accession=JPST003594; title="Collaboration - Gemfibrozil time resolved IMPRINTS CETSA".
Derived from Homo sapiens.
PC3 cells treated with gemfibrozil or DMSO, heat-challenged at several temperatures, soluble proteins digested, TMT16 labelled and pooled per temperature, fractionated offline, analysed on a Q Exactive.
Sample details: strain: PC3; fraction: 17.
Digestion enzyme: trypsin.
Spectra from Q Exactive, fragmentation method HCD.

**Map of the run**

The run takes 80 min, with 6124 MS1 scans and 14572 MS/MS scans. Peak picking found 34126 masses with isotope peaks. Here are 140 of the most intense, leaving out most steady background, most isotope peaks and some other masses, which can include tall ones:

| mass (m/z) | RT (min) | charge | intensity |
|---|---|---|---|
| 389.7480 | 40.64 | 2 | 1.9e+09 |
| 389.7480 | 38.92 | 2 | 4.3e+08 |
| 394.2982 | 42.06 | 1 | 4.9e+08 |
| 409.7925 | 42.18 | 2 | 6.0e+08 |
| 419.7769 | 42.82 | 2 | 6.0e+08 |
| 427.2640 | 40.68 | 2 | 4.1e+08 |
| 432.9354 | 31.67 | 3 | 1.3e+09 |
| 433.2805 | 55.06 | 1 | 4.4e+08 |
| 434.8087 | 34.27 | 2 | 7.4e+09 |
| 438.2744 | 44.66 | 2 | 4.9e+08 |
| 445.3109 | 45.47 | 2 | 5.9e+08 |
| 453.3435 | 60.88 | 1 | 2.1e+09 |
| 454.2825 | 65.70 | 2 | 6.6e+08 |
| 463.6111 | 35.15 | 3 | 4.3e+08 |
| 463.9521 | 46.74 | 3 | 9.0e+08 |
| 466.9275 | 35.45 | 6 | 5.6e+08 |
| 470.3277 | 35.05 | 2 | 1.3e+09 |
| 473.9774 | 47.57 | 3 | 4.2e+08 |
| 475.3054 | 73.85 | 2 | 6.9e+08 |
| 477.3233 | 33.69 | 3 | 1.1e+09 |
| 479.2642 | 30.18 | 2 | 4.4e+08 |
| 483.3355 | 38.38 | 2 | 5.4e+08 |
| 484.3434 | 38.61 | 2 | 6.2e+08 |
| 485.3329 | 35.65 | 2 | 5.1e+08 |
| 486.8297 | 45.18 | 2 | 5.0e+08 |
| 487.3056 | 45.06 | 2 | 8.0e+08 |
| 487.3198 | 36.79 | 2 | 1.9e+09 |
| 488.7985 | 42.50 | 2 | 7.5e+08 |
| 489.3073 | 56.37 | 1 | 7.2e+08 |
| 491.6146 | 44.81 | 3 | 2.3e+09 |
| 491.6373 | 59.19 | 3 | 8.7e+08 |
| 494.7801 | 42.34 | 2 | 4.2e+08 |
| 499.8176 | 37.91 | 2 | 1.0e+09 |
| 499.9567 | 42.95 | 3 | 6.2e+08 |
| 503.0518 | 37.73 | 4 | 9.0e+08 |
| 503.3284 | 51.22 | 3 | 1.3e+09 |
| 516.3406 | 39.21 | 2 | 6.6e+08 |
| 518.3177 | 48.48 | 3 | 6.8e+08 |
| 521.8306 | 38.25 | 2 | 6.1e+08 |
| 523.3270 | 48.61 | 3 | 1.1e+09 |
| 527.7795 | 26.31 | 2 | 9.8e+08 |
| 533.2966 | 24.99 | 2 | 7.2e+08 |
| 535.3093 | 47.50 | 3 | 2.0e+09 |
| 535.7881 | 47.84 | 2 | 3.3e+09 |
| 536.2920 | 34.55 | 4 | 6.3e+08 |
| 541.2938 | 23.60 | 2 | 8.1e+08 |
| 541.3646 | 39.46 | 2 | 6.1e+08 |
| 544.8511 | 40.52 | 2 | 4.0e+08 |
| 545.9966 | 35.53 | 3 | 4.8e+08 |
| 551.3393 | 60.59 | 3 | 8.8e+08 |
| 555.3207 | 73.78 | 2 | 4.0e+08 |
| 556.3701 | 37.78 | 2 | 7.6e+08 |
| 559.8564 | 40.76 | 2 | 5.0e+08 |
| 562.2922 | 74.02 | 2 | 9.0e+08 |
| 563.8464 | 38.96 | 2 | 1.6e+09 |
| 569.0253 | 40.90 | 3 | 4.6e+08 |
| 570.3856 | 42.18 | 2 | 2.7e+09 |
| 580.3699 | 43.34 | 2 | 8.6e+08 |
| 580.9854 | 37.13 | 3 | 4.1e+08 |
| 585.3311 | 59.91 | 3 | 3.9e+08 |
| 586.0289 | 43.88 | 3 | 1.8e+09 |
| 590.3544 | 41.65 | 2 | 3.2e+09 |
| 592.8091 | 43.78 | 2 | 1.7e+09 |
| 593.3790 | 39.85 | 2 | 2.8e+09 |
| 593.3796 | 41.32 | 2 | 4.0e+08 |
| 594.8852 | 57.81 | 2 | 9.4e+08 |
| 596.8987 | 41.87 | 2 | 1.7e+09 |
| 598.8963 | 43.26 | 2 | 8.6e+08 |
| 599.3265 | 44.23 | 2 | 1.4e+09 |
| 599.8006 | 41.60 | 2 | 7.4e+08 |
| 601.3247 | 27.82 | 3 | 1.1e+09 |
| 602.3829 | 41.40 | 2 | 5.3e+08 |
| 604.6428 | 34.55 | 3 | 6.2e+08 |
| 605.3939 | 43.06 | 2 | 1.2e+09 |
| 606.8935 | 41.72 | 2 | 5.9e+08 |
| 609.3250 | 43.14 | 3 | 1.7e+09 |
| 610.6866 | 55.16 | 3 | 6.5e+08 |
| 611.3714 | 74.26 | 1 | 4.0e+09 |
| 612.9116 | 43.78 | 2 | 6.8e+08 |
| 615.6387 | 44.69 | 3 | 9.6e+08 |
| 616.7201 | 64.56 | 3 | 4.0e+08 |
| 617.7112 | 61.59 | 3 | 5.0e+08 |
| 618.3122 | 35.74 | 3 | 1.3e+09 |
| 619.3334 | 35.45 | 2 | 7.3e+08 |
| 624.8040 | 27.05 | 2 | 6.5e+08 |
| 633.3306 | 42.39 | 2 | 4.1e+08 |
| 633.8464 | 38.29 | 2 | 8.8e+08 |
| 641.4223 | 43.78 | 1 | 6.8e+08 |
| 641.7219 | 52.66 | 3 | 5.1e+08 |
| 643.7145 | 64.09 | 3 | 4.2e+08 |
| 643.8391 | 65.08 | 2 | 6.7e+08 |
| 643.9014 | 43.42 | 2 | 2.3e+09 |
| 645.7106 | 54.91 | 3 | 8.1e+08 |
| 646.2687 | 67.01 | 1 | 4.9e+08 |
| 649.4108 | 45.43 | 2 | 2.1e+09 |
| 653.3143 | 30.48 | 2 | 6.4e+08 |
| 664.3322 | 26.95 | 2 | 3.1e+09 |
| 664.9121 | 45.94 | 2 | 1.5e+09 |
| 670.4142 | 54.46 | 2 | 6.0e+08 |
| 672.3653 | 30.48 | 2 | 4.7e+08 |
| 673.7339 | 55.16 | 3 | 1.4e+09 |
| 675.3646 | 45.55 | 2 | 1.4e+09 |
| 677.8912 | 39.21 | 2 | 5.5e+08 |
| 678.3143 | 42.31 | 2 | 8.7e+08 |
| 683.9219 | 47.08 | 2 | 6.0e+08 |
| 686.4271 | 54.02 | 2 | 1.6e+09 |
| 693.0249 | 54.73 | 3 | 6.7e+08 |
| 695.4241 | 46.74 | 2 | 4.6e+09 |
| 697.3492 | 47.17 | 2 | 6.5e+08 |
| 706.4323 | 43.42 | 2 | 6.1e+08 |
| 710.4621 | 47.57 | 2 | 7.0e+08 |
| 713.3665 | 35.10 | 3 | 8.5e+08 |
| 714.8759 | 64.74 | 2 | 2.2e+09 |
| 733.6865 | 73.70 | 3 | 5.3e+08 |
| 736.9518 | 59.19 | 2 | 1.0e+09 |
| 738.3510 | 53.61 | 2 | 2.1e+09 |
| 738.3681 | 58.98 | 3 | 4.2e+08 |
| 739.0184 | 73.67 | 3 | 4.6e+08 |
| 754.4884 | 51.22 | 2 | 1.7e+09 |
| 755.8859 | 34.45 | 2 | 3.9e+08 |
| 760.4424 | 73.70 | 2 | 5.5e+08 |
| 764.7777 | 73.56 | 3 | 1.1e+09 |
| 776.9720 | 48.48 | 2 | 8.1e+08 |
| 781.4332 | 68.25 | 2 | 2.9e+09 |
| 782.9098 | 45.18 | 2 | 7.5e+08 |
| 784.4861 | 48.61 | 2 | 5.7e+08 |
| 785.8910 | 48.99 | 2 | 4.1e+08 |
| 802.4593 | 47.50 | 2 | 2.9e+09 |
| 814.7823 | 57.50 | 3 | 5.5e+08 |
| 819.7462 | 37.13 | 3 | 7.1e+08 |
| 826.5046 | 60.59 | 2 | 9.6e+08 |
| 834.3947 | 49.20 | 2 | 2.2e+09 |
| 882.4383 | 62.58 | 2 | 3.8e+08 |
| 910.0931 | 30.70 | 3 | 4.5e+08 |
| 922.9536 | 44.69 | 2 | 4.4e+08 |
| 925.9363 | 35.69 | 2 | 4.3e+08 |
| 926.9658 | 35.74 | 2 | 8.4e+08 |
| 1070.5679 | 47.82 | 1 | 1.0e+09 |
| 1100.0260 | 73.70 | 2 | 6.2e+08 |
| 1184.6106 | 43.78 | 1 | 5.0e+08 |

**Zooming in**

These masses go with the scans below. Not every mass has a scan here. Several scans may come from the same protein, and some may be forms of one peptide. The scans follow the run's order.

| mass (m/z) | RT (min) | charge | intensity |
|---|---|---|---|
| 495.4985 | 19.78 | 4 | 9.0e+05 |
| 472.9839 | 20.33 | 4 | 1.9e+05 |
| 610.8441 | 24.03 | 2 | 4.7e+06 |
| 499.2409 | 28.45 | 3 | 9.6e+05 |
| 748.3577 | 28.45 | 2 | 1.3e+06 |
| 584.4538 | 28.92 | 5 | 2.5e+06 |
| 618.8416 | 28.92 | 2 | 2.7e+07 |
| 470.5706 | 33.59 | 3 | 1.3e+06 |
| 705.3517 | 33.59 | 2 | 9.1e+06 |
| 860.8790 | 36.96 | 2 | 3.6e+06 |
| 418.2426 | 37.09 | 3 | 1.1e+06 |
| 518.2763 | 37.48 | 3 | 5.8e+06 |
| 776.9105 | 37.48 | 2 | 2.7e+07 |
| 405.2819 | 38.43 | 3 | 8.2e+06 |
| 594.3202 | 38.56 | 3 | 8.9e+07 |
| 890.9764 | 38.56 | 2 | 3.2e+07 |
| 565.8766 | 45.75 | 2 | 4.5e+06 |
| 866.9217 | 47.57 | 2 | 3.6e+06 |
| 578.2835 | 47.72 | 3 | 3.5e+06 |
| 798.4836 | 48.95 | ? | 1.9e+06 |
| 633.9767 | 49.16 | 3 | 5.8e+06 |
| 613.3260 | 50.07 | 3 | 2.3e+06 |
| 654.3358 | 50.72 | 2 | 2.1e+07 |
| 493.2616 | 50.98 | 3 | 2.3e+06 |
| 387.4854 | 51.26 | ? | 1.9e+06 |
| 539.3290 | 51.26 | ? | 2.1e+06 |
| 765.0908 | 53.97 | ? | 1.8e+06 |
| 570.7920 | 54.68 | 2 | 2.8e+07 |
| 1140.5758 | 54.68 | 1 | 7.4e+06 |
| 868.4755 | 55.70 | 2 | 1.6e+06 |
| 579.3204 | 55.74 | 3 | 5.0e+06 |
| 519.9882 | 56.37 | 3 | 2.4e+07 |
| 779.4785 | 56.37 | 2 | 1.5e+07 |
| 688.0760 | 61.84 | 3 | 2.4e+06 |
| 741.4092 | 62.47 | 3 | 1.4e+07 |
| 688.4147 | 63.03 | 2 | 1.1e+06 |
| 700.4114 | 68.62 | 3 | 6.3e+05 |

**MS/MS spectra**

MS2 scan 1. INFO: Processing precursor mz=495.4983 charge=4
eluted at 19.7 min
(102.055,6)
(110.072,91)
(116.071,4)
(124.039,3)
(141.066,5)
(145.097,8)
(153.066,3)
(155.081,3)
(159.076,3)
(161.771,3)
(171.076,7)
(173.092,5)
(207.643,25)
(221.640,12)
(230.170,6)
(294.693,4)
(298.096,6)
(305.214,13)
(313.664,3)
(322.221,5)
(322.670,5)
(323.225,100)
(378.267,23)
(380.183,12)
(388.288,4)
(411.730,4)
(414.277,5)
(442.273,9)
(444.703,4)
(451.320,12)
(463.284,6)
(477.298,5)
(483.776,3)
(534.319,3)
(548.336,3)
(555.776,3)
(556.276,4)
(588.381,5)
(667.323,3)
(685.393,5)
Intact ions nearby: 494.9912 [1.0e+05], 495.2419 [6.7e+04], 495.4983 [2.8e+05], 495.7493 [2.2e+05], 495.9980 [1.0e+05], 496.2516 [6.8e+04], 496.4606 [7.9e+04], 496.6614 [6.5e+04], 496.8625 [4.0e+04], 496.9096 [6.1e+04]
Peak annotations: 102.055 = imm. E, 110.072 = imm. H, 221.640 = b1 2+, 294.693 = y2 2+, 305.214 = cleaved tag, 313.664 = b3-H2O 2+, 322.670 = b3 2+, 380.183 = b4 2+, 414.277 = a1, 442.273 = b1, 444.703 = b5 2+, 451.320 = y1, 588.381 = y2, 685.393 = y3-H2O
Proposed peptide: [TMTpro]-HSDDEEEQDHK[TMTpro] via the M+2 peak (confidence 0.90)

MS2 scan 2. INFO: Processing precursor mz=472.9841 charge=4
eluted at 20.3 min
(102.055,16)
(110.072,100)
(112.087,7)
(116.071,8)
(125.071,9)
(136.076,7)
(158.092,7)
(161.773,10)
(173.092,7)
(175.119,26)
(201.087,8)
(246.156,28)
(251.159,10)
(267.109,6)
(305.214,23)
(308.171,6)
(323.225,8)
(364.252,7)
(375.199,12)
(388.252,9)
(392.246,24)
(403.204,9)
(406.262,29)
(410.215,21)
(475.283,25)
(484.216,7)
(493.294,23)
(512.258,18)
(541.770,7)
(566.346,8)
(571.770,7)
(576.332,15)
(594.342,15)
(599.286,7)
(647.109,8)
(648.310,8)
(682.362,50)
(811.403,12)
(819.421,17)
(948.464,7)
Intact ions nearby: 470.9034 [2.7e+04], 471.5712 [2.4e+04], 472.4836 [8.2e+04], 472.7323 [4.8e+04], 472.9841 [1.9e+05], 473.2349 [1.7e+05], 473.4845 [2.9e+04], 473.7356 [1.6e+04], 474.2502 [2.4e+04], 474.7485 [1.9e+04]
Peak annotations: 102.055 = imm. E, 110.072 = imm. H, 112.087 = imm. R-NH3, 158.092 = y1-NH3, 173.092 = int(TA), 175.119 = y1, 201.087 = int(AE), 246.156 = y2, 267.109 = int(EH), 305.214 = cleaved tag, 308.171 = int(HGL), 375.199 = y3, 406.262 = b1, 410.215 = y7 2+, 475.283 = b2-H2O, 493.294 = b2, 512.258 = y4, 566.346 = a3, 576.332 = b3-H2O, 594.342 = b3, 682.362 = y6, 819.421 = y7, 948.464 = y8
Proposed peptide: [TMTpro]-TSTAEM[Oxidation]EHGLHEAR (confidence 0.99)

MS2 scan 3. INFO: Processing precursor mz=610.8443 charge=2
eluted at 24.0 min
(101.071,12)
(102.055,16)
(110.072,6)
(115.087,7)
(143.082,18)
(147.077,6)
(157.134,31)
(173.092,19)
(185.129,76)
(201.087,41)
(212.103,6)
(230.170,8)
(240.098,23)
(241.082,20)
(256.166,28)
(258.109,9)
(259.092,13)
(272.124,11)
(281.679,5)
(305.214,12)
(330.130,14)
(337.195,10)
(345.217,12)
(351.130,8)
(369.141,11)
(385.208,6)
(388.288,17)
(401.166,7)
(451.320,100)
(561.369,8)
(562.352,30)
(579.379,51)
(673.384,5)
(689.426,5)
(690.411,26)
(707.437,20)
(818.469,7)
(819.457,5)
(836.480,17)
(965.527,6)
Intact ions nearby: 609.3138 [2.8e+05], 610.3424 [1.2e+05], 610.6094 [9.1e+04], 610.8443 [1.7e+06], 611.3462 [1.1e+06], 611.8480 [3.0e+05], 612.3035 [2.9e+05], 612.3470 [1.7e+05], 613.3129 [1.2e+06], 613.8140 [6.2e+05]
Peak annotations: 101.071 = imm. Q, 102.055 = imm. E, 115.087 = int(AA-CO), 143.082 = int(AA), 157.134 = a2, 173.092 = int(AE-CO), 185.129 = b2, 201.087 = int(AE), 240.098 = int(EQ-H2O), 241.082 = int(EE-H2O), 256.166 = b3, 258.109 = int(EQ), 259.092 = int(EE), 272.124 = int(AAE), 305.214 = cleaved tag, 330.130 = int(AEE), 385.208 = b4, 401.166 = int(AAEE), 451.320 = y1, 561.369 = y2-H2O, 562.352 = y2-NH3, 579.379 = y2, 689.426 = y3-H2O, 690.411 = y3-NH3, 707.437 = y3, 818.469 = y4-H2O, 819.457 = y4-NH3, 836.480 = y4, 965.527 = y5
Proposed peptide: LAAEEQQK[TMTpro] (confidence 0.99)

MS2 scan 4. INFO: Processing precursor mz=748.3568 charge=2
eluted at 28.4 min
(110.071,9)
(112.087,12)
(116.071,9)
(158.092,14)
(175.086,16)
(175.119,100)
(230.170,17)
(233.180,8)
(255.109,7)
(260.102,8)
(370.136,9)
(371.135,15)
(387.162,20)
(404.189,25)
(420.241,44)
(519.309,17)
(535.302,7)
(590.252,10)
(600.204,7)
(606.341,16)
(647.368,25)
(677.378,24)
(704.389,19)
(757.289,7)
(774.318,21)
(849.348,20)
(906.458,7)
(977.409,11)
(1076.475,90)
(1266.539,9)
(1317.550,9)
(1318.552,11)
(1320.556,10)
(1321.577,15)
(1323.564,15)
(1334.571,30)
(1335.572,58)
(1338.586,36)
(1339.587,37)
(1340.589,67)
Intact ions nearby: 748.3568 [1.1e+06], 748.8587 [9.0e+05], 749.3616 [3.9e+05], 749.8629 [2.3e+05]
Peak annotations: 112.087 = imm. R-NH3, 158.092 = y1-NH3, 175.119 = y1, 260.102 = int(GW[Oxidation]), 387.162 = y3-NH3, 404.189 = y3, 420.241 = b1, 519.309 = b2, 590.252 = y5, 647.368 = b3, 704.389 = b4, 774.318 = y6-H2O, 849.348 = y7, 906.458 = b5, 977.409 = y8, 1076.475 = y9
Proposed peptide: [TMTpro]-DVQGW[Oxidation]GENDR (confidence 0.90)

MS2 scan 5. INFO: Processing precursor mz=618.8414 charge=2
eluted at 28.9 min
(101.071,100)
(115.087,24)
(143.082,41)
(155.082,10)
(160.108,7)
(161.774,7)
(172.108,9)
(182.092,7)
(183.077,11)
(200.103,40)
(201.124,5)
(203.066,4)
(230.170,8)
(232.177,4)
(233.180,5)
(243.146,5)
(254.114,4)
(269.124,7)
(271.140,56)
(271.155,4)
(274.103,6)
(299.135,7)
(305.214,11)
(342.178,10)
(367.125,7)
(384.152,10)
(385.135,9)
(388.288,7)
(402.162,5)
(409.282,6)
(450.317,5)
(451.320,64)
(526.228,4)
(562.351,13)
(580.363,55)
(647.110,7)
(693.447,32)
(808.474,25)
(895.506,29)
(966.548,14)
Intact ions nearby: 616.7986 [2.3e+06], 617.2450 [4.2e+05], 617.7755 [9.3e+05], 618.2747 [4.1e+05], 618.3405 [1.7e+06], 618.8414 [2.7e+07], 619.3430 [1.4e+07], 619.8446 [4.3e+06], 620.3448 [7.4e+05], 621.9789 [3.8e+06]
Peak annotations: 101.071 = imm. Q, 115.087 = a2, 143.082 = b2, 172.108 = int(AQ-CO), 200.103 = int(AQ), 203.066 = int(SD), 243.146 = a3, 254.114 = b3-NH3, 271.140 = b3, 274.103 = int(ASD), 305.214 = cleaved tag, 342.178 = b4, 402.162 = int(QASD), 451.320 = y1, 526.228 = b6-H2O, 562.351 = y2-H2O, 580.363 = y2, 693.447 = y3, 808.474 = y4, 895.506 = y5, 966.548 = y6
Proposed peptide: AAQASDLEK[TMTpro] (confidence 0.99)

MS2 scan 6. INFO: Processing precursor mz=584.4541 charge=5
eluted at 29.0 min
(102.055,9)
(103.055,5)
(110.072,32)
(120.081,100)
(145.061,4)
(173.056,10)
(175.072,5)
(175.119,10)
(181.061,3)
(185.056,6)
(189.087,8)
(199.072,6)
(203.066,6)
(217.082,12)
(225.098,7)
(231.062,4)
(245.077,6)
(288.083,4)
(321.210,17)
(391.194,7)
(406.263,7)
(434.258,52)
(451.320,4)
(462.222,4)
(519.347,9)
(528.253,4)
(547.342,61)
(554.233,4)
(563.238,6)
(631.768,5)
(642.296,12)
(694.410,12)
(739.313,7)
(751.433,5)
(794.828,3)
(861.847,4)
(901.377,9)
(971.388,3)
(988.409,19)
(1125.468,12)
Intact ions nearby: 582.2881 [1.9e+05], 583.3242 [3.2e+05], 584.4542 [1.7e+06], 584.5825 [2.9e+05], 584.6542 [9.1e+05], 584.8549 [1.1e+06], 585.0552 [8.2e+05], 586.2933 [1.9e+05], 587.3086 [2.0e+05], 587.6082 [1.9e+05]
Peak annotations: 102.055 = imm. E, 110.072 = imm. H, 120.081 = imm. F, 145.061 = int(SG), 173.056 = int(GD), 175.072 = int(DS-CO), 175.119 = y1, 185.056 = int(DS-H2O), 189.087 = int(SE-CO), 199.072 = int(SE-H2O), 203.066 = int(DS), 217.082 = int(SE), 225.098 = int(SH), 231.062 = int(DD), 245.077 = int(ED), 288.083 = int(GDD), 391.194 = y3, 406.263 = a1, 434.258 = b1, 519.347 = a2, 528.253 = y4, 547.342 = b2, 554.233 = y10-H2O 2+, 563.238 = y10 2+, 631.768 = y11 2+, 642.296 = y5, 694.410 = b3, 739.313 = y14 2+, 751.433 = b4, 794.828 = y15-H2O 2+, 901.377 = y8, 971.388 = y9-NH3, 988.409 = y9, 1125.468 = y10
Proposed peptide: [TMTpro]-ELFGDDSEDEGASHHSGSDNHSER (confidence 0.99)

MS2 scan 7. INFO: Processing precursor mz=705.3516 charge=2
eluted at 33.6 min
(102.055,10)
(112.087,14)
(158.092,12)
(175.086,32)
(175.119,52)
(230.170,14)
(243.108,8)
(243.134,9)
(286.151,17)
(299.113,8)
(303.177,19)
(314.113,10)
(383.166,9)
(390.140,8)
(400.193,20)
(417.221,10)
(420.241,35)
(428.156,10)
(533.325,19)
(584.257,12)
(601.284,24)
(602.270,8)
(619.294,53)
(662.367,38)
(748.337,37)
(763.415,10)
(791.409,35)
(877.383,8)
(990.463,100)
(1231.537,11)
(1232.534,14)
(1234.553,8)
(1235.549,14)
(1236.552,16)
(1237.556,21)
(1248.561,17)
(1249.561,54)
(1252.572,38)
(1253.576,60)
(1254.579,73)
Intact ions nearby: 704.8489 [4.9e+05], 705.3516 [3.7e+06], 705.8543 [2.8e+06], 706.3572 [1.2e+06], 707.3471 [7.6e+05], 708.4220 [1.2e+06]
Peak annotations: 102.055 = imm. E, 112.087 = imm. R-NH3, 158.092 = y1-NH3, 175.119 = y1, 243.108 = int(NQ), 243.134 = int(LE), 286.151 = y2-NH3, 303.177 = y2, 400.193 = y3-NH3, 417.221 = y3, 420.241 = b1, 533.325 = b2, 601.284 = y4-H2O, 602.270 = y4-NH3, 619.294 = y4, 662.367 = b3, 748.337 = y5, 763.415 = a4, 791.409 = b4, 877.383 = y6, 990.463 = y7
Proposed peptide: [TMTpro]-DLEEW[Oxidation]NQR (confidence 0.90)

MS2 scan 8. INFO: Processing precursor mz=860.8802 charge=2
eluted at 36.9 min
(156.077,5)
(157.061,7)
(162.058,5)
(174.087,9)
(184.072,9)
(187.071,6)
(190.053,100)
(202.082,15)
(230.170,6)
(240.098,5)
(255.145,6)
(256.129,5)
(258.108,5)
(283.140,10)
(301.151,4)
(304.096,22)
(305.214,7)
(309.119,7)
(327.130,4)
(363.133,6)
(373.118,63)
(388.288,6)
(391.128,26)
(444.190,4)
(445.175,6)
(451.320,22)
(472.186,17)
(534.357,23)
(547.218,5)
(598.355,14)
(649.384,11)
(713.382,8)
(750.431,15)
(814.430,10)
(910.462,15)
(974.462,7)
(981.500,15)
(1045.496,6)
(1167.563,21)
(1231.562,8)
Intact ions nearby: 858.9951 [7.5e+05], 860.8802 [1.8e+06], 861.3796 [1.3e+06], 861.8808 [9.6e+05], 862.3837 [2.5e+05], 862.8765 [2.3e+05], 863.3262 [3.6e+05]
Peak annotations: 162.058 = a1, 174.087 = int(NS-CO), 184.072 = int(NS-H2O), 187.071 = int(GE), 190.053 = b1, 202.082 = int(NS), 240.098 = b2-CH4SO, 258.108 = int(GEA), 283.140 = int(NSV-H2O), 301.151 = int(NSV), 304.096 = b2, 305.214 = cleaved tag, 327.130 = b3-CH4SO, 363.133 = a3, 373.118 = b3-H2O, 391.128 = b3, 451.320 = y1, 472.186 = b4-H2O, 534.357 = y2-CH4SO, 547.218 = b5, 598.355 = y2, 649.384 = y3-CH4SO, 713.382 = y3, 750.431 = y4-CH4SO, 814.430 = y4, 910.462 = y5-CH4SO, 974.462 = y5, 981.500 = y6-CH4SO, 1045.496 = y6, 1167.563 = y8-CH4SO, 1231.562 = y8
Proposed peptide: [Acetyl]-M[Oxidation]NSVGEAC[Carbamidomethyl]TDM[Oxidation]K[TMTpro] (confidence 0.99)

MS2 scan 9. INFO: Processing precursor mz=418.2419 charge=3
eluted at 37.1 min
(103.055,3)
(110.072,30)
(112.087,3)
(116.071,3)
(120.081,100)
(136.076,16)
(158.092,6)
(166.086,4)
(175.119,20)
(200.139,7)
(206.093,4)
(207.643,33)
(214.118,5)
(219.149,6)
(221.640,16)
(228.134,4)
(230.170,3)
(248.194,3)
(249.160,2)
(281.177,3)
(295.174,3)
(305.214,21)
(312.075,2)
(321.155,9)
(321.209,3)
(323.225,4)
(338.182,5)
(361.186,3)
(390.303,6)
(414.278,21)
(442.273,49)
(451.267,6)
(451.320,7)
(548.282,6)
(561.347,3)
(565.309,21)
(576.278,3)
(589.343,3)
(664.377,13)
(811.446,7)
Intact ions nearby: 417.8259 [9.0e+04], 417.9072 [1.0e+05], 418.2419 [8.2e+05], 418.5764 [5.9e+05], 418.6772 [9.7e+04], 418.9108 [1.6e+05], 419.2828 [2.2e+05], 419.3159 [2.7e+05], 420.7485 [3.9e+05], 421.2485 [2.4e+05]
Peak annotations: 110.072 = imm. H, 112.087 = imm. R-NH3, 120.081 = imm. F, 136.076 = imm. Y, 158.092 = y1-NH3, 175.119 = y1, 200.139 = int(NL-CO), 214.118 = int(VN), 221.640 = b1 2+, 228.134 = int(NL), 295.174 = b2 2+, 305.214 = cleaved tag, 321.155 = y2-NH3, 338.182 = y2, 361.186 = int(FVN), 414.278 = a1, 442.273 = b1, 451.267 = y3, 548.282 = y4-NH3, 561.347 = a2, 565.309 = y4, 589.343 = b2, 664.377 = y5, 811.446 = y6
Proposed peptide: [TMTpro]-HFVNLYR (confidence 0.99)

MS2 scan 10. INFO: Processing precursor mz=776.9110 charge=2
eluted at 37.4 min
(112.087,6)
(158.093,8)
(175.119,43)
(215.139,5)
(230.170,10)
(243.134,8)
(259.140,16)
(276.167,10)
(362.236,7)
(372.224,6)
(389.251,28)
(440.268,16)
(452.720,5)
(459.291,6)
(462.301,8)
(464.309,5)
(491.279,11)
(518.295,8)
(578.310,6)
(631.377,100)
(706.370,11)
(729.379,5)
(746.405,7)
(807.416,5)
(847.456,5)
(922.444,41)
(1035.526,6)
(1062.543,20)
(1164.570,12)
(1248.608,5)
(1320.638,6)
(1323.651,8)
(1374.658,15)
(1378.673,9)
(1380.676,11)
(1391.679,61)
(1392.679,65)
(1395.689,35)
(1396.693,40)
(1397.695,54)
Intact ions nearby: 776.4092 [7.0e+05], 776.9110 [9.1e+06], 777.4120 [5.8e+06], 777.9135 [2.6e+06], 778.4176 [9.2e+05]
Peak annotations: 112.087 = imm. R-NH3, 158.093 = y1-NH3, 175.119 = y1, 215.139 = int(IT), 243.134 = int(IE), 259.140 = y2-NH3, 276.167 = y2, 362.236 = b1, 372.224 = y3-NH3, 389.251 = y3, 491.279 = b2, 518.295 = y4, 578.310 = b3, 631.377 = y5, 706.370 = b4, 729.379 = y6-NH3, 746.405 = y6, 807.416 = b5, 847.456 = y7, 922.444 = b6, 1035.526 = b7, 1062.543 = y9, 1164.570 = b8
Proposed peptide: [TMTpro]-GESQTDIEITR (confidence 0.99)

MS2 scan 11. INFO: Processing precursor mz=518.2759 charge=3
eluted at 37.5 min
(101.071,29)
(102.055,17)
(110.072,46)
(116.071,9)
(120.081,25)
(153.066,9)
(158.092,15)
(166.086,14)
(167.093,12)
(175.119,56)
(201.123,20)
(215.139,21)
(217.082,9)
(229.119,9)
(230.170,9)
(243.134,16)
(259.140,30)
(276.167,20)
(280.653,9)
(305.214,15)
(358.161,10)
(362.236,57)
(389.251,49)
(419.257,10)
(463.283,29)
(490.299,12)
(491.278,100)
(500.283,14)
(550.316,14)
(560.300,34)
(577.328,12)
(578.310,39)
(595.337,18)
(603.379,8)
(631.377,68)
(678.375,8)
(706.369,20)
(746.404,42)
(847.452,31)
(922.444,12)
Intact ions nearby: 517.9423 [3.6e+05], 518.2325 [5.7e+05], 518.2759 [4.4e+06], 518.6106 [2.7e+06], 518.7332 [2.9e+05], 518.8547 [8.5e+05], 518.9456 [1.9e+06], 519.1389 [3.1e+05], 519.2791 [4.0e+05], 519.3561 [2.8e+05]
Same neutral mass as scan 10, in a different charge state and at about the same time. Shared peaks include scan 10's b4, b6, y1, y2, y3, y5, y6 and y7.
Peak annotations: 101.071 = imm. Q, 102.055 = imm. E, 158.092 = y1-NH3, 175.119 = y1, 201.123 = int(DI-CO), 215.139 = int(IT), 217.082 = int(ES), 229.119 = int(DI), 243.134 = int(IE), 259.140 = y2-NH3, 276.167 = y2, 305.214 = cleaved tag, 358.161 = int(DIE), 362.236 = b1, 389.251 = y3, 463.283 = a2, 491.278 = b2, 500.283 = y4-H2O, 550.316 = a3, 560.300 = b3-H2O, 578.310 = b3, 631.377 = y5, 678.375 = a4, 706.369 = b4, 746.404 = y6, 847.452 = y7, 922.444 = b6
Proposed peptide: [TMTpro]-GESQTDIEITR (confidence 0.99)

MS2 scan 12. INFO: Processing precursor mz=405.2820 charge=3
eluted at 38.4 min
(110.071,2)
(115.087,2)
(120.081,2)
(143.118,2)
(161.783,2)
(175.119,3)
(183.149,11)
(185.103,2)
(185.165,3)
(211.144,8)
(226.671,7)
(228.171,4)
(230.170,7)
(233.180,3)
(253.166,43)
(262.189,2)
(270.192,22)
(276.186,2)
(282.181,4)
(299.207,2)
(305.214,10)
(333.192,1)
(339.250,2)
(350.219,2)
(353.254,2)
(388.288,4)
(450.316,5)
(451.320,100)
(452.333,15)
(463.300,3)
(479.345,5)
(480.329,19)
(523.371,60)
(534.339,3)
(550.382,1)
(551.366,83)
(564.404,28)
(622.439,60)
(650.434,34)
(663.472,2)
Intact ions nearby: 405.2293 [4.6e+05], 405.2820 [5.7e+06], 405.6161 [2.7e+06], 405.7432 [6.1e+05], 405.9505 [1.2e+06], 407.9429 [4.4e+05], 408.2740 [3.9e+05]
Peak annotations: 175.119 = b3-H2O 2+, 183.149 = int(PI-CO), 211.144 = int(PI), 253.166 = b2-NH3, 270.192 = b2, 276.186 = b5 2+, 282.181 = int(PIA), 305.214 = cleaved tag, 339.250 = a3, 350.219 = b3-NH3, 451.320 = y1, 452.333 = a4, 463.300 = b4-NH3, 480.329 = b4, 523.371 = a5, 534.339 = b5-NH3, 551.366 = b5, 564.404 = y2, 622.439 = a6, 650.434 = b6, 663.472 = y3
Proposed peptide: LRPIAVIK[TMTpro] (confidence 0.99)

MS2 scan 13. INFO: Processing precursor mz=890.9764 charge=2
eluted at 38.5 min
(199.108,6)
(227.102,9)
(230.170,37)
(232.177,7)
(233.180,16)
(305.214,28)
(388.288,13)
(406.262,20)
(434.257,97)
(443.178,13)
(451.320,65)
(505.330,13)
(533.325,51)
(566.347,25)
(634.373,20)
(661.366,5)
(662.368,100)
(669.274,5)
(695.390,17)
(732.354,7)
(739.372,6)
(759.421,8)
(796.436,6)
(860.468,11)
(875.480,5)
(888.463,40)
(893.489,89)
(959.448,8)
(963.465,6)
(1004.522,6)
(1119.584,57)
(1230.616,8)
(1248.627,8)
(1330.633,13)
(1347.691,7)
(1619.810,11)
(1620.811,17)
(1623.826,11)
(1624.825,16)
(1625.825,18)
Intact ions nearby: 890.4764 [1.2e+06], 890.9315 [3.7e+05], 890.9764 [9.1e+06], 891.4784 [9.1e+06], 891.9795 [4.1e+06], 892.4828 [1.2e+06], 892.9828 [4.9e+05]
Peak annotations: 199.108 = int(PT), 227.102 = int(EP), 305.214 = cleaved tag, 406.262 = a1, 434.257 = b1, 443.178 = int(PTED), 451.320 = y1, 505.330 = a2, 533.325 = b2, 566.347 = y2, 634.373 = a3, 662.368 = b3, 669.274 = int(PEPTED), 695.390 = y3, 759.421 = b4, 796.436 = y4, 860.468 = a5, 875.480 = y5-H2O, 888.463 = b5, 893.489 = y5, 1004.522 = y6-H2O, 1119.584 = y7, 1230.616 = y8-H2O, 1248.627 = y8, 1330.633 = b9, 1347.691 = y9
Proposed peptide: [TMTpro]-EVEPEPTEDK[TMTpro] (confidence 0.99)

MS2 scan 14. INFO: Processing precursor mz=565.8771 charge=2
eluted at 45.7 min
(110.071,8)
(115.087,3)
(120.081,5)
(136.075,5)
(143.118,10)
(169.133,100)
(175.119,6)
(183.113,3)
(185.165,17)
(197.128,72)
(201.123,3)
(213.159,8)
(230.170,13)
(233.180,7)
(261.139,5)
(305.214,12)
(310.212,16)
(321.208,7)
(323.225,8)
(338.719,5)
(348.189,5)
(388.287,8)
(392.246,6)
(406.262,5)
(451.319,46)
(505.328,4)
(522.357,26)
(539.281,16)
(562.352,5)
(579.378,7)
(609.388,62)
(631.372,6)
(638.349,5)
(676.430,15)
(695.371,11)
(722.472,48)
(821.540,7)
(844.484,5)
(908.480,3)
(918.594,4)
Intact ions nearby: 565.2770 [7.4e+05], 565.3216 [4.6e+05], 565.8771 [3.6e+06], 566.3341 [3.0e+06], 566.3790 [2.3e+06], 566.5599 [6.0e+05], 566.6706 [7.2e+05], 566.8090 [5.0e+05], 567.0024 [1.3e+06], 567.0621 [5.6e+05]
Peak annotations: 185.165 = a2, 213.159 = b2, 305.214 = cleaved tag, 310.212 = b3, 451.319 = y1, 505.328 = y2-NH3, 722.472 = y4, 821.540 = y5, 918.594 = y6
Proposed peptide: LVPVLSAK[TMTpro] (confidence 0.99)

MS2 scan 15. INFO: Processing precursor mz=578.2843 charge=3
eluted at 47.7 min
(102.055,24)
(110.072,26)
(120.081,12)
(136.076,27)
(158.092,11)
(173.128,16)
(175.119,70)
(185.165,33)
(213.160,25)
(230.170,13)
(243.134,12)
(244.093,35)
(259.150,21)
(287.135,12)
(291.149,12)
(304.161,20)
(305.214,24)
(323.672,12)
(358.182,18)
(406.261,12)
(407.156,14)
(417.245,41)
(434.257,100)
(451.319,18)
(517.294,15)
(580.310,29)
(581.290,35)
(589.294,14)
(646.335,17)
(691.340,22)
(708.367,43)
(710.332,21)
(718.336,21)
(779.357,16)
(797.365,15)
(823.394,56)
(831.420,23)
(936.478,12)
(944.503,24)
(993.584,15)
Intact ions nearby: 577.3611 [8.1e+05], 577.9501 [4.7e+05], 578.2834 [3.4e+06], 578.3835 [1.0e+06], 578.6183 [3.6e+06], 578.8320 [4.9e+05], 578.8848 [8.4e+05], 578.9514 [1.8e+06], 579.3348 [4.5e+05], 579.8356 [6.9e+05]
Peak annotations: 102.055 = imm. E, 136.076 = imm. Y, 158.092 = y1-NH3, 175.119 = y1, 243.134 = int(IE), 244.093 = int(DQ), 287.135 = y2-NH3, 304.161 = y2, 305.214 = cleaved tag, 406.261 = a1, 407.156 = int(DQY), 417.245 = y3, 434.257 = b1, 517.294 = b2-CH4SO, 580.310 = y4, 581.290 = b2, 646.335 = b3-CH4SO, 691.340 = y5-NH3, 708.367 = y5, 710.332 = b3, 779.357 = b4-H2O, 797.365 = b4, 823.394 = y6, 936.478 = y7
Proposed peptide: [TMTpro]-EM[Oxidation]ESIDQYIER (confidence 0.99)

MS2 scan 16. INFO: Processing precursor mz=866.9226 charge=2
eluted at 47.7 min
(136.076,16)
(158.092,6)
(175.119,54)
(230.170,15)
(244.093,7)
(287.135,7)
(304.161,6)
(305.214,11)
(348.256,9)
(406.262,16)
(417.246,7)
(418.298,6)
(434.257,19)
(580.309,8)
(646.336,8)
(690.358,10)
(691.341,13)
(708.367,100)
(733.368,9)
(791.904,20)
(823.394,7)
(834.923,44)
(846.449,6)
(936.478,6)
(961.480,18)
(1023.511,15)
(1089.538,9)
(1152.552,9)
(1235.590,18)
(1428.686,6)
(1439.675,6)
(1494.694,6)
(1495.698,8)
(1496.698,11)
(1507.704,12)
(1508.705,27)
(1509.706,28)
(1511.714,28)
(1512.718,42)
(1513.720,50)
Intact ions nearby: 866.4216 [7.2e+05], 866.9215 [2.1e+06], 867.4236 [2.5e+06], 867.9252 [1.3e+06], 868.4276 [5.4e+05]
The same neutral mass as scan 15, at another charge and at about the same time. The peaks in common include scan 15's b1, y1, y2, y3, y4, y5, y6 and y7.
Peak annotations: 136.076 = imm. Y, 158.092 = y1-NH3, 175.119 = y1, 244.093 = int(DQ), 287.135 = y2-NH3, 304.161 = y2, 305.214 = cleaved tag, 406.262 = a1, 417.246 = y3, 434.257 = b1, 580.309 = y4, 646.336 = b3-CH4SO, 690.358 = y5-H2O, 691.341 = y5-NH3, 708.367 = y5, 733.368 = b4-CH4SO, 823.394 = y6, 834.923 = precursor-CH4SO 2+, 846.449 = b5-CH4SO, 936.478 = y7, 961.480 = b6-CH4SO, 1023.511 = y8, 1089.538 = b7-CH4SO, 1152.552 = y9, 1235.590 = y10-CH4SO
Proposed peptide: [TMTpro]-EM[Oxidation]ESIDQYIER (confidence 0.99)

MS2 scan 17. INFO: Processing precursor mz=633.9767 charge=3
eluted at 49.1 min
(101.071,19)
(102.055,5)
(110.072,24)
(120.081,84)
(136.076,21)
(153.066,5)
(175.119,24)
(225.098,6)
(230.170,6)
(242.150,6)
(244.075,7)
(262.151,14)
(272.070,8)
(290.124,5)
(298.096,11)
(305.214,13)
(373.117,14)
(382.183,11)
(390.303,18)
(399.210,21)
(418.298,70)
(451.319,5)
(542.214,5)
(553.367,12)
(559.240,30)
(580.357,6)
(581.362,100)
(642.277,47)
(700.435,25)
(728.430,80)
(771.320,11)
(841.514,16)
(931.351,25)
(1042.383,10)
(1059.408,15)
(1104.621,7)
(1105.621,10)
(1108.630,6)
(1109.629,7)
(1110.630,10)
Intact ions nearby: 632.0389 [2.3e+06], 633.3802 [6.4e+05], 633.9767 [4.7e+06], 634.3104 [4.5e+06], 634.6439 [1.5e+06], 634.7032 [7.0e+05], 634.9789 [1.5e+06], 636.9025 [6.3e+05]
Peak annotations: 101.071 = imm. Q, 102.055 = imm. E, 110.072 = imm. H, 120.081 = imm. F, 136.076 = imm. Y, 175.119 = y1, 225.098 = int(HS), 242.150 = int(LQ), 244.075 = int(T[Dehydrated]C[Carbamidomethyl]), 262.151 = y2, 298.096 = int(C[Carbamidomethyl]H), 305.214 = cleaved tag, 373.117 = int(C[Carbamidomethyl]ET[Dehydrated]), 382.183 = y3-NH3, 390.303 = a1, 399.210 = y3, 418.298 = b1, 542.214 = y4-NH3, 553.367 = a2, 559.240 = y4, 581.362 = b2, 642.277 = y5, 700.435 = a3, 728.430 = b3, 771.320 = y6, 841.514 = b4, 931.351 = y7, 1042.383 = y8-NH3, 1059.408 = y8
Proposed peptide: [TMTpro]-LYFLQC[Carbamidomethyl]ET[Dehydrated]C[Carbamidomethyl]HSR (confidence 0.90)

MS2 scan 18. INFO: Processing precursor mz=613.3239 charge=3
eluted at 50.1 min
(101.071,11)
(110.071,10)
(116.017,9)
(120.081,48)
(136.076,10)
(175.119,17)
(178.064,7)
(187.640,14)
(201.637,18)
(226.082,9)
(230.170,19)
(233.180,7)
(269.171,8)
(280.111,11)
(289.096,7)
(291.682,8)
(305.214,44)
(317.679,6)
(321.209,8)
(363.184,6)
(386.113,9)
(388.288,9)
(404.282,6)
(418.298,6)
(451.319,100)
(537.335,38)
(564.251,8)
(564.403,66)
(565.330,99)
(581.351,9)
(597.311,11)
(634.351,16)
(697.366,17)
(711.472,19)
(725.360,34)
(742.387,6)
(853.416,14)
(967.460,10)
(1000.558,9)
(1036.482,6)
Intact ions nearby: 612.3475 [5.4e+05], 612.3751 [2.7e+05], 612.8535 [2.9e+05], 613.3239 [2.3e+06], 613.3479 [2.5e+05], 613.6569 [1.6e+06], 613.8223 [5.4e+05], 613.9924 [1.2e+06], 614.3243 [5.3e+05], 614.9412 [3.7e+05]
Peak annotations: 101.071 = imm. Q, 120.081 = imm. F, 136.076 = imm. Y, 289.096 = int(C[Carbamidomethyl]Q), 305.214 = cleaved tag, 451.319 = y1, 537.335 = a2, 564.403 = y2, 565.330 = b2, 697.366 = a3, 711.472 = y3, 725.360 = b3, 853.416 = b4, 967.460 = b5
Proposed peptide: [TMTpro]-PYC[Carbamidomethyl]QNC[Carbamidomethyl]FLK[TMTpro] (confidence 0.99)

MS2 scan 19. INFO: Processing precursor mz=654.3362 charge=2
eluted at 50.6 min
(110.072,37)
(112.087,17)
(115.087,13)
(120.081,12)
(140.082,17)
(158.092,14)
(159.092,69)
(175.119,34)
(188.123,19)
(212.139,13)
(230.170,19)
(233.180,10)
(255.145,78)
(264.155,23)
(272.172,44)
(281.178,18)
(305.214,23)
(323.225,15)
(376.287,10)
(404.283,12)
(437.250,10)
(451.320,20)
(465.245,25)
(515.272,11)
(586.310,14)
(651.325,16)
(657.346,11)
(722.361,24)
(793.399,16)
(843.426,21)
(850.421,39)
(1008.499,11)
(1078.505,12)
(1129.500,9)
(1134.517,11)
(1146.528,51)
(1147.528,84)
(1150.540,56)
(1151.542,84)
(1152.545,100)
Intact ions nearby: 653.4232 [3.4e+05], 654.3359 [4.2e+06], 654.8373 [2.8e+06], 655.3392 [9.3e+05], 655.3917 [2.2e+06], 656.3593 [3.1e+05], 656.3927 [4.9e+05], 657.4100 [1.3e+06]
Peak annotations: 112.087 = imm. R-NH3, 158.092 = y1-NH3, 159.092 = imm. W, 175.119 = y1, 255.145 = y2-NH3, 272.172 = y2, 305.214 = cleaved tag, 437.250 = a1, 465.245 = b1, 515.272 = y4, 586.310 = y5, 651.325 = b2, 657.346 = y6, 722.361 = b3, 793.399 = b4, 843.426 = y7, 850.421 = b5
Proposed peptide: [TMTpro]-C[Carbamidomethyl]WAAGWPR (confidence 0.99)

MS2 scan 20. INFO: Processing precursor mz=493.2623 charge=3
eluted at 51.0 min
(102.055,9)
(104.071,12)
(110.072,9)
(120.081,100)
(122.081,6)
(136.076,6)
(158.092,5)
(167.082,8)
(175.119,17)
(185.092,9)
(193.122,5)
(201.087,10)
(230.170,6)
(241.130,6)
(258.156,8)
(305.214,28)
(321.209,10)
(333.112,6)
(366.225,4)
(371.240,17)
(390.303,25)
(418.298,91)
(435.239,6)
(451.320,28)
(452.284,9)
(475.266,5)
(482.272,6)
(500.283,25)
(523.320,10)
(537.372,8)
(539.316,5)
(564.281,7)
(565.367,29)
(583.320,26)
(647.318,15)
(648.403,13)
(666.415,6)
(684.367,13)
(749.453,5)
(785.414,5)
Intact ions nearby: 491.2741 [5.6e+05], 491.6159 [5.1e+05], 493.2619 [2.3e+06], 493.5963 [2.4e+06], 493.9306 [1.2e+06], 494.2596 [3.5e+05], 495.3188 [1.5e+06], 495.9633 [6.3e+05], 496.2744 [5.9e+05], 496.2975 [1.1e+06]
Peak annotations: 102.055 = imm. E, 120.081 = imm. F, 158.092 = y1-NH3, 175.119 = y1, 258.156 = y2-CH4SO, 305.214 = cleaved tag, 371.240 = y3-CH4SO, 390.303 = a1, 418.298 = b1, 435.239 = y3, 500.283 = y4-CH4SO, 537.372 = a2, 564.281 = y4, 565.367 = b2, 647.318 = y5-CH4SO, 648.403 = b3-H2O, 666.415 = b3, 749.453 = b4-H2O
Proposed peptide: [TMTpro]-LFTTM[Oxidation]ELM[Oxidation]R (confidence 0.99)

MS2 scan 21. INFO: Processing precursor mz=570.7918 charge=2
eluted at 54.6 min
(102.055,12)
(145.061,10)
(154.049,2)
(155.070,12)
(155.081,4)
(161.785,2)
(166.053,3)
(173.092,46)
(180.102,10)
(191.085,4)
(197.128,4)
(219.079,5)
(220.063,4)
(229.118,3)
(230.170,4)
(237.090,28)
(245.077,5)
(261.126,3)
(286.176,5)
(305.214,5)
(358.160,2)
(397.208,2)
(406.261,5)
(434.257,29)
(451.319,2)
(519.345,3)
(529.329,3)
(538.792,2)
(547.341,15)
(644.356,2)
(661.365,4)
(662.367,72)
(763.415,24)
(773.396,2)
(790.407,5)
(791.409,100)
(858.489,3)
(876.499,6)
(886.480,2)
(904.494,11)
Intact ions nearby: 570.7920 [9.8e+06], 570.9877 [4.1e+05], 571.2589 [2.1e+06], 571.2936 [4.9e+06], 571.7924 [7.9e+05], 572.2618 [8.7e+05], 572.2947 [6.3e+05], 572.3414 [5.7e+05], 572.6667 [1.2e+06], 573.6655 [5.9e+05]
Peak annotations: 102.055 = imm. E, 173.092 = y2-CH4SO, 219.079 = y2-H2O, 229.118 = int(LD), 237.090 = y2, 245.077 = int(DE), 261.126 = int(LM[Oxidation]), 286.176 = y3-CH4SO, 305.214 = cleaved tag, 358.160 = int(LDE), 406.261 = a1, 434.257 = b1, 519.345 = a2, 529.329 = b2-H2O, 538.792 = precursor-CH4SO 2+, 547.341 = b2, 644.356 = b3-H2O, 662.367 = b3, 763.415 = a4, 773.396 = b4-H2O, 791.409 = b4, 876.499 = a5, 886.480 = b5-H2O, 904.494 = b5
Proposed peptide: [TMTpro]-ELDELM[Oxidation]A (confidence 0.99)

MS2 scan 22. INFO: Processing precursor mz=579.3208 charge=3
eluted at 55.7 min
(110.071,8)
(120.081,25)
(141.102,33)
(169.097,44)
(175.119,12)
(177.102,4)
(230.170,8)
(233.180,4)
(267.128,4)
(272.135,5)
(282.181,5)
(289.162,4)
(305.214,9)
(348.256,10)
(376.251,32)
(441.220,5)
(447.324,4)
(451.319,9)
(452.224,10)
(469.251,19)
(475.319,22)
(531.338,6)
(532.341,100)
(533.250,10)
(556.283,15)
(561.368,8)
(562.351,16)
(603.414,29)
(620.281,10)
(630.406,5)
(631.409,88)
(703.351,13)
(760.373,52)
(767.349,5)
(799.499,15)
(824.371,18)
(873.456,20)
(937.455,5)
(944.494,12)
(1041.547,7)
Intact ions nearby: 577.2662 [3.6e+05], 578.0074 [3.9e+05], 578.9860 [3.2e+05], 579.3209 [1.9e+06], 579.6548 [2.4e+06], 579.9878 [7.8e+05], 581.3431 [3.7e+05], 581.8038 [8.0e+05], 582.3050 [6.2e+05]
Peak annotations: 120.081 = imm. F, 141.102 = int(PA-CO), 169.097 = int(PA), 175.119 = y1, 267.128 = y4 2+, 272.135 = y2-NH3, 282.181 = int(PAL), 289.162 = y2, 305.214 = cleaved tag, 348.256 = a1, 376.251 = b1, 447.324 = a2, 469.251 = y4-CH4SO, 475.319 = b2, 532.341 = b3, 533.250 = y4, 556.283 = y5-CH4SO, 603.414 = a4, 620.281 = y5, 631.409 = b4, 703.351 = y6-CH4SO, 760.373 = y7-CH4SO, 767.349 = y6, 799.499 = b6, 824.371 = y7, 873.456 = y8-CH4SO, 937.455 = y8, 944.494 = y9-CH4SO, 1041.547 = y10-CH4SO
Proposed peptide: [TMTpro]-AVGVPALGFSPM[Oxidation]NR (confidence 0.99)

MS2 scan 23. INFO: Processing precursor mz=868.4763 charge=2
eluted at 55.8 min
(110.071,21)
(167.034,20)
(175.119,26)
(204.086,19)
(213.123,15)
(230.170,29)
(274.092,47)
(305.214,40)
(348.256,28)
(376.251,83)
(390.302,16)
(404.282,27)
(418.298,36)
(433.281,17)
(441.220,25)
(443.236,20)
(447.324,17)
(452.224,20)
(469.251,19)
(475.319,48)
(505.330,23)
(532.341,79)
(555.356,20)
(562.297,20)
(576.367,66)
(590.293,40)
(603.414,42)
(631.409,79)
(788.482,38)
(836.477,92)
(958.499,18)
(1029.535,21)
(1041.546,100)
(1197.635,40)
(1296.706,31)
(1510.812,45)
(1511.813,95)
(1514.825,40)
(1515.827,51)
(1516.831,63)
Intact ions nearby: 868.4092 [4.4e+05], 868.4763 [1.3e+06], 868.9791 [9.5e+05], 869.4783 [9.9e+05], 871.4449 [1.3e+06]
The same neutral mass as scan 22, in a different charge state and at about the same time. The peaks in common include that scan's b1, b2, b3, b4 and y1.
Peak annotations: 175.119 = y1, 305.214 = cleaved tag, 348.256 = a1, 376.251 = b1, 447.324 = a2, 469.251 = y4-CH4SO, 475.319 = b2, 532.341 = b3, 603.414 = a4, 631.409 = b4, 836.477 = precursor-CH4SO 2+, 1041.546 = y10-CH4SO, 1197.635 = y12-CH4SO, 1296.706 = y13-CH4SO
Proposed peptide: [TMTpro]-AVGVPALGFSPM[Oxidation]NR (confidence 0.65); none of these (confidence 0.35)

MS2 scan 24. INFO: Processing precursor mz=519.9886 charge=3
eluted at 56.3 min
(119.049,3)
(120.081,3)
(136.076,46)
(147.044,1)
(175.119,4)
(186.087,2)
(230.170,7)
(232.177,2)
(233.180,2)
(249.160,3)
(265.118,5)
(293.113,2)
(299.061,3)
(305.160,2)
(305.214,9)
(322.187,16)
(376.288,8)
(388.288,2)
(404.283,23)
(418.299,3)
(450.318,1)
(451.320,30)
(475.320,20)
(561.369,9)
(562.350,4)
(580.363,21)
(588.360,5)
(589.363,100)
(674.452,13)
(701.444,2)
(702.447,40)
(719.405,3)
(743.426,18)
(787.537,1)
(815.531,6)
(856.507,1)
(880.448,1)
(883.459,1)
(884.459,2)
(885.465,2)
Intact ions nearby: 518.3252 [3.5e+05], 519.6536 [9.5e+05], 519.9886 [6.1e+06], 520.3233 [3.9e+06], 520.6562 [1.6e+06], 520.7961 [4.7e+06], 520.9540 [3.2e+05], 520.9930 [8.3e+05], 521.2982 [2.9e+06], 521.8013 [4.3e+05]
Peak annotations: 136.076 = imm. Y, 186.087 = int(AN), 265.118 = int(YE-CO), 293.113 = int(YE), 305.214 = cleaved tag, 376.288 = a1, 404.283 = b1, 451.320 = y1, 475.320 = b2, 561.369 = a3, 562.350 = y2-H2O, 580.363 = y2, 589.363 = b3, 674.452 = a4, 702.447 = b4, 743.426 = y3, 787.537 = a5, 815.531 = b5, 856.507 = y4
Proposed peptide: [TMTpro]-VANLLYEK[TMTpro] (confidence 0.99)

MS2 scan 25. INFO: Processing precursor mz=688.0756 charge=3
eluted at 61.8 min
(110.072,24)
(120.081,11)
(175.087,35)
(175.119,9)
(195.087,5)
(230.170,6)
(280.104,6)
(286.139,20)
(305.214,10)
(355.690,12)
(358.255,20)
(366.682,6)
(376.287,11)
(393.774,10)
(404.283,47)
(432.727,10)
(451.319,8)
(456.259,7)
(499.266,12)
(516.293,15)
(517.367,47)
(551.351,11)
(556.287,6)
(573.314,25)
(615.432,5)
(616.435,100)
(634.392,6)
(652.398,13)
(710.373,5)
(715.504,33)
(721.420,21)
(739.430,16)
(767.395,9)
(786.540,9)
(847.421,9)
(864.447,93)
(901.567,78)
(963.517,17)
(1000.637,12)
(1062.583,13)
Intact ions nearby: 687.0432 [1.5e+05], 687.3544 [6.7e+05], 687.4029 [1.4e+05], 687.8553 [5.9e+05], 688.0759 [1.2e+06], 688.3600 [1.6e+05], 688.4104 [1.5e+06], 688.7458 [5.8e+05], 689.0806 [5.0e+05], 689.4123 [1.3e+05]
Peak annotations: 110.072 = imm. H, 120.081 = imm. F, 175.119 = y1, 195.087 = int(GH), 286.139 = int(VAD), 305.214 = cleaved tag, 355.690 = y6 2+, 376.287 = a1, 404.283 = b1, 432.727 = y8 2+, 499.266 = y4-NH3, 516.293 = y4, 517.367 = b2, 556.287 = y5-NH3, 573.314 = y5, 616.435 = b3, 710.373 = y6, 715.504 = b4, 767.395 = y7, 786.540 = b5, 847.421 = y8-NH3, 864.447 = y8, 901.567 = b6, 963.517 = y9, 1000.637 = b7, 1062.583 = y10
Proposed peptide: [TMTpro]-VLVVADVVVPGHGPPFR (confidence 0.99)

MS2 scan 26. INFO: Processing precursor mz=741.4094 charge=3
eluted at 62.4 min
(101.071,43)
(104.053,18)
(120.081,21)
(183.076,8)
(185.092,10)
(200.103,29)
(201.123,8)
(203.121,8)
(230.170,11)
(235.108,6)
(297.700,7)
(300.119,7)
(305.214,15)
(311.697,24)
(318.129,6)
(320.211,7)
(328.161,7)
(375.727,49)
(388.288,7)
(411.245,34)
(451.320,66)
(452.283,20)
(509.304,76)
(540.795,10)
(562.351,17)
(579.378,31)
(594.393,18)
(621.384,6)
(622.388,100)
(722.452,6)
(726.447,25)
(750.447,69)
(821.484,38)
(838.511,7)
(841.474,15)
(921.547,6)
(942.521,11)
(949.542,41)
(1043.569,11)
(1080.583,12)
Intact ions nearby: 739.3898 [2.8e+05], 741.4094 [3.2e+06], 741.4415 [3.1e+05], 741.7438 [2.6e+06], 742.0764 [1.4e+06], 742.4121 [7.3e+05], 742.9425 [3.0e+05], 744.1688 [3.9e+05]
Peak annotations: 101.071 = imm. Q, 104.053 = imm. M, 120.081 = imm. F, 200.103 = int(QA), 201.123 = int(VT), 300.119 = int(TTD-H2O), 305.214 = cleaved tag, 318.129 = int(TTD), 328.161 = int(QAQ), 451.320 = y1, 452.283 = b1, 509.304 = b2, 562.351 = y2-NH3, 579.378 = y2, 594.393 = a3, 622.388 = b3, 722.452 = a4, 726.447 = y3, 750.447 = b4, 821.484 = b5, 841.474 = y4, 921.547 = a6, 942.521 = y5, 949.542 = b6, 1043.569 = y6, 1080.583 = b7
Proposed peptide: [TMTpro]-FGIQAQMVTTDFQK[TMTpro] (confidence 0.99)

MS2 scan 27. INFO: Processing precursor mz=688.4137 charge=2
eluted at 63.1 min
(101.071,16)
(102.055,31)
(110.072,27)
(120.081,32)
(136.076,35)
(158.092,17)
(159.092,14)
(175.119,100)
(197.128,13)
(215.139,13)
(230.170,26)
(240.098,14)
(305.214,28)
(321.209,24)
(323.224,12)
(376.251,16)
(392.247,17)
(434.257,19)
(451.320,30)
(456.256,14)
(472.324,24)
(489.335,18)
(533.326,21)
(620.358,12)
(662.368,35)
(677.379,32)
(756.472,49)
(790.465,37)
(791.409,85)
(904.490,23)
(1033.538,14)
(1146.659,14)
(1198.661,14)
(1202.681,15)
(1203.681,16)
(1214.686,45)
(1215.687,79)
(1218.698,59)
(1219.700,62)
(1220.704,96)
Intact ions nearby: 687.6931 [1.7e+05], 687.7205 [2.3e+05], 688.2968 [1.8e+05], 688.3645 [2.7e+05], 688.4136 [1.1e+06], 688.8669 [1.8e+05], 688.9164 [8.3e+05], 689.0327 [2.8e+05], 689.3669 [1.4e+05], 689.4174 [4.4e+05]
Peak annotations: 102.055 = imm. E, 158.092 = y1-NH3, 175.119 = y1, 305.214 = cleaved tag, 392.247 = b1, 434.257 = y8-H2O 2+, 456.256 = y4-NH3, 620.358 = b3, 677.379 = b4, 756.472 = y7, 790.465 = b5
Proposed peptide: [TMTpro]-SVEGLLNALR (confidence 0.99)

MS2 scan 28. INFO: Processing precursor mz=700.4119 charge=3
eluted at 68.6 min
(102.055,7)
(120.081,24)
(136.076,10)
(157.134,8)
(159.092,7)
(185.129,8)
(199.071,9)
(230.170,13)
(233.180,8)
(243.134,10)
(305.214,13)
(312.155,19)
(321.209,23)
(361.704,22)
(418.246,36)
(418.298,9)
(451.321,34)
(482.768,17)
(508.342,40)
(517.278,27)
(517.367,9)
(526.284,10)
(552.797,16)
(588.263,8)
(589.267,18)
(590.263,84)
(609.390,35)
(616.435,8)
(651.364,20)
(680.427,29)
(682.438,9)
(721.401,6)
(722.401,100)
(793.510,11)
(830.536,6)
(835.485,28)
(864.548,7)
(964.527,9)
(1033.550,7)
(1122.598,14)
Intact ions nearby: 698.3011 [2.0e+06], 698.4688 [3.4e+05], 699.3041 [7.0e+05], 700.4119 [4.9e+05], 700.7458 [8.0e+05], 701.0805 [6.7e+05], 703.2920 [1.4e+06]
Peak annotations: 102.055 = imm. E, 157.134 = int(AL-CO), 185.129 = int(AL), 243.134 = int(LE), 305.214 = cleaved tag, 451.321 = y1, 508.342 = y2, 609.390 = y3, 651.364 = b4, 680.427 = y4, 722.401 = b5, 793.510 = y5, 835.485 = b6, 864.548 = y6, 964.527 = b7, 1033.550 = b8-H2O, 1122.598 = b9
Proposed peptide: [TMTpro]-STTGALESAIAIATGK[TMTpro] (confidence 0.99)

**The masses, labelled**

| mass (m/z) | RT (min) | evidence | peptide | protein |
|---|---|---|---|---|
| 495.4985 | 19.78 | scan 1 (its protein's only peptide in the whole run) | [TMTpro]-HSDDEEEQDHK[TMTpro] via the M+2 peak | LEO1 (rests on one peptide) |
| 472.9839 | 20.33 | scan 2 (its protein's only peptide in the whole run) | [TMTpro]-TSTAEM[Oxidation]EHGLHEAR | USP54 (rests on one peptide) |
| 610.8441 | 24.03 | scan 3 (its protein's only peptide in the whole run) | LAAEEQQK[TMTpro] | PDE1C (rests on one peptide) |
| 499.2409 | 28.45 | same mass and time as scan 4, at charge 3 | [TMTpro]-DVQGW[Oxidation]GENDR | PPP1CB (or a close relative) |
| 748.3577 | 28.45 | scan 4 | [TMTpro]-DVQGW[Oxidation]GENDR | PPP1CB (or a close relative) |
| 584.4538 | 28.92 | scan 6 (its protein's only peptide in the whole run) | [TMTpro]-ELFGDDSEDEGASHHSGSDNHSER | LEO1 (rests on one peptide) |
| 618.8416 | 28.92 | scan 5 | AAQASDLEK[TMTpro] | TALDO1 |
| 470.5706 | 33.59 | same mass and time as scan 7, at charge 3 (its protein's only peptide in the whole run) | [TMTpro]-DLEEW[Oxidation]NQR | CLTB (rests on one peptide) |
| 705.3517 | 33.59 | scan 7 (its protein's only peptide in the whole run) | [TMTpro]-DLEEW[Oxidation]NQR | CLTB (rests on one peptide) |
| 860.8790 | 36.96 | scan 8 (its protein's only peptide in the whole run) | [Acetyl]-M[Oxidation]NSVGEAC[Carbamidomethyl]TDM[Oxidation]K[TMTpro] | TRIAP1 (rests on one peptide) |
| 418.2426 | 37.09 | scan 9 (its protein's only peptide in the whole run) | [TMTpro]-HFVNLYR | OGFOD3 (rests on one peptide) |
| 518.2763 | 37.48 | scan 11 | [TMTpro]-GESQTDIEITR | CCT3 |
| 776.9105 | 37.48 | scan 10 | [TMTpro]-GESQTDIEITR | CCT3 |
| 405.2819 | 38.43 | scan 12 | LRPIAVIK[TMTpro] | RTCB |
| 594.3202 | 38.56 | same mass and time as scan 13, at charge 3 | [TMTpro]-EVEPEPTEDK[TMTpro] | EIF2S2 |
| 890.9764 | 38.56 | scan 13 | [TMTpro]-EVEPEPTEDK[TMTpro] | EIF2S2 |
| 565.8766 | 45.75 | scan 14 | LVPVLSAK[TMTpro] | TALDO1 |
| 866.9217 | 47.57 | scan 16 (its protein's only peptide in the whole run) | [TMTpro]-EM[Oxidation]ESIDQYIER | NUSAP1 (rests on one peptide) |
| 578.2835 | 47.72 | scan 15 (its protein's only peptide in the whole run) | [TMTpro]-EM[Oxidation]ESIDQYIER | NUSAP1 (rests on one peptide) |
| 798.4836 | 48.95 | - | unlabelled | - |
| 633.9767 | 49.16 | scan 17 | [TMTpro]-LYFLQC[Carbamidomethyl]ET[Dehydrated]C[Carbamidomethyl]HSR | EIF2S2 |
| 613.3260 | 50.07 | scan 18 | [TMTpro]-PYC[Carbamidomethyl]QNC[Carbamidomethyl]FLK[TMTpro] | PXN |
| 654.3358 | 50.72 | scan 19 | [TMTpro]-C[Carbamidomethyl]WAAGWPR | PXN |
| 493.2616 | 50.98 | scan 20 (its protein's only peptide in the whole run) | [TMTpro]-LFTTM[Oxidation]ELM[Oxidation]R | PSMD12 (rests on one peptide) |
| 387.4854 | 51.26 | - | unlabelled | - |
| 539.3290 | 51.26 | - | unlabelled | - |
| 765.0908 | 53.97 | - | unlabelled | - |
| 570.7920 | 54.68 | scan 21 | [TMTpro]-ELDELM[Oxidation]A | PXN |
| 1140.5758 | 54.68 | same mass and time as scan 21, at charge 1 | [TMTpro]-ELDELM[Oxidation]A | PXN |
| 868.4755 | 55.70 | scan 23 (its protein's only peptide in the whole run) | [TMTpro]-AVGVPALGFSPM[Oxidation]NR (uncertain) | ACY1, if the peptide is right (rests on one peptide) |
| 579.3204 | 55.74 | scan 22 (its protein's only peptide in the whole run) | [TMTpro]-AVGVPALGFSPM[Oxidation]NR | ACY1 (rests on one peptide) |
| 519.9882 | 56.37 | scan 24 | [TMTpro]-VANLLYEK[TMTpro] | PSMB3 |
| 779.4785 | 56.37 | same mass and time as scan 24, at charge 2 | [TMTpro]-VANLLYEK[TMTpro] | PSMB3 |
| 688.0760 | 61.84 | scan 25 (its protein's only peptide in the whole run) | [TMTpro]-VLVVADVVVPGHGPPFR | MBLAC1 (rests on one peptide) |
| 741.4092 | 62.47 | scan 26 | [TMTpro]-FGIQAQMVTTDFQK[TMTpro] | PSMB3 |
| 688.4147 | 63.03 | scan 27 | [TMTpro]-SVEGLLNALR | CYRIB (or a close relative) |
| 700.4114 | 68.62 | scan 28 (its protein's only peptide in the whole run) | [TMTpro]-STTGALESAIAIATGK[TMTpro] | CTSH (rests on one peptide) |

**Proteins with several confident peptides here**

- Scans 1 and 6: 2 peptides of RNA polymerase-associated protein LEO1 (LEO1, Q8WVC0). These scans cover residues 60-83 and 260-270 of its 666 residues.
- Scans 5 and 14: 2 peptides of Transaldolase (TALDO1, P37837). These scans cover residues 270-286 of its 337 residues.
- Scans 13 and 17: 2 peptides of Eukaryotic translation initiation factor 2 subunit 2 (EIF2S2, P20042). These scans cover residues 43-52 and 297-308 of its 333 residues.
- Scans 18, 19 and 21: 3 peptides of Paxillin (PXN, P49023). These scans cover residues 265-271, 290-297 and 580-588 of its 591 residues.
- Scans 24 and 26: 2 peptides of Proteasome subunit beta type-3 (PSMB3, P49720). These scans cover residues 28-41 and 91-98 of its 205 residues.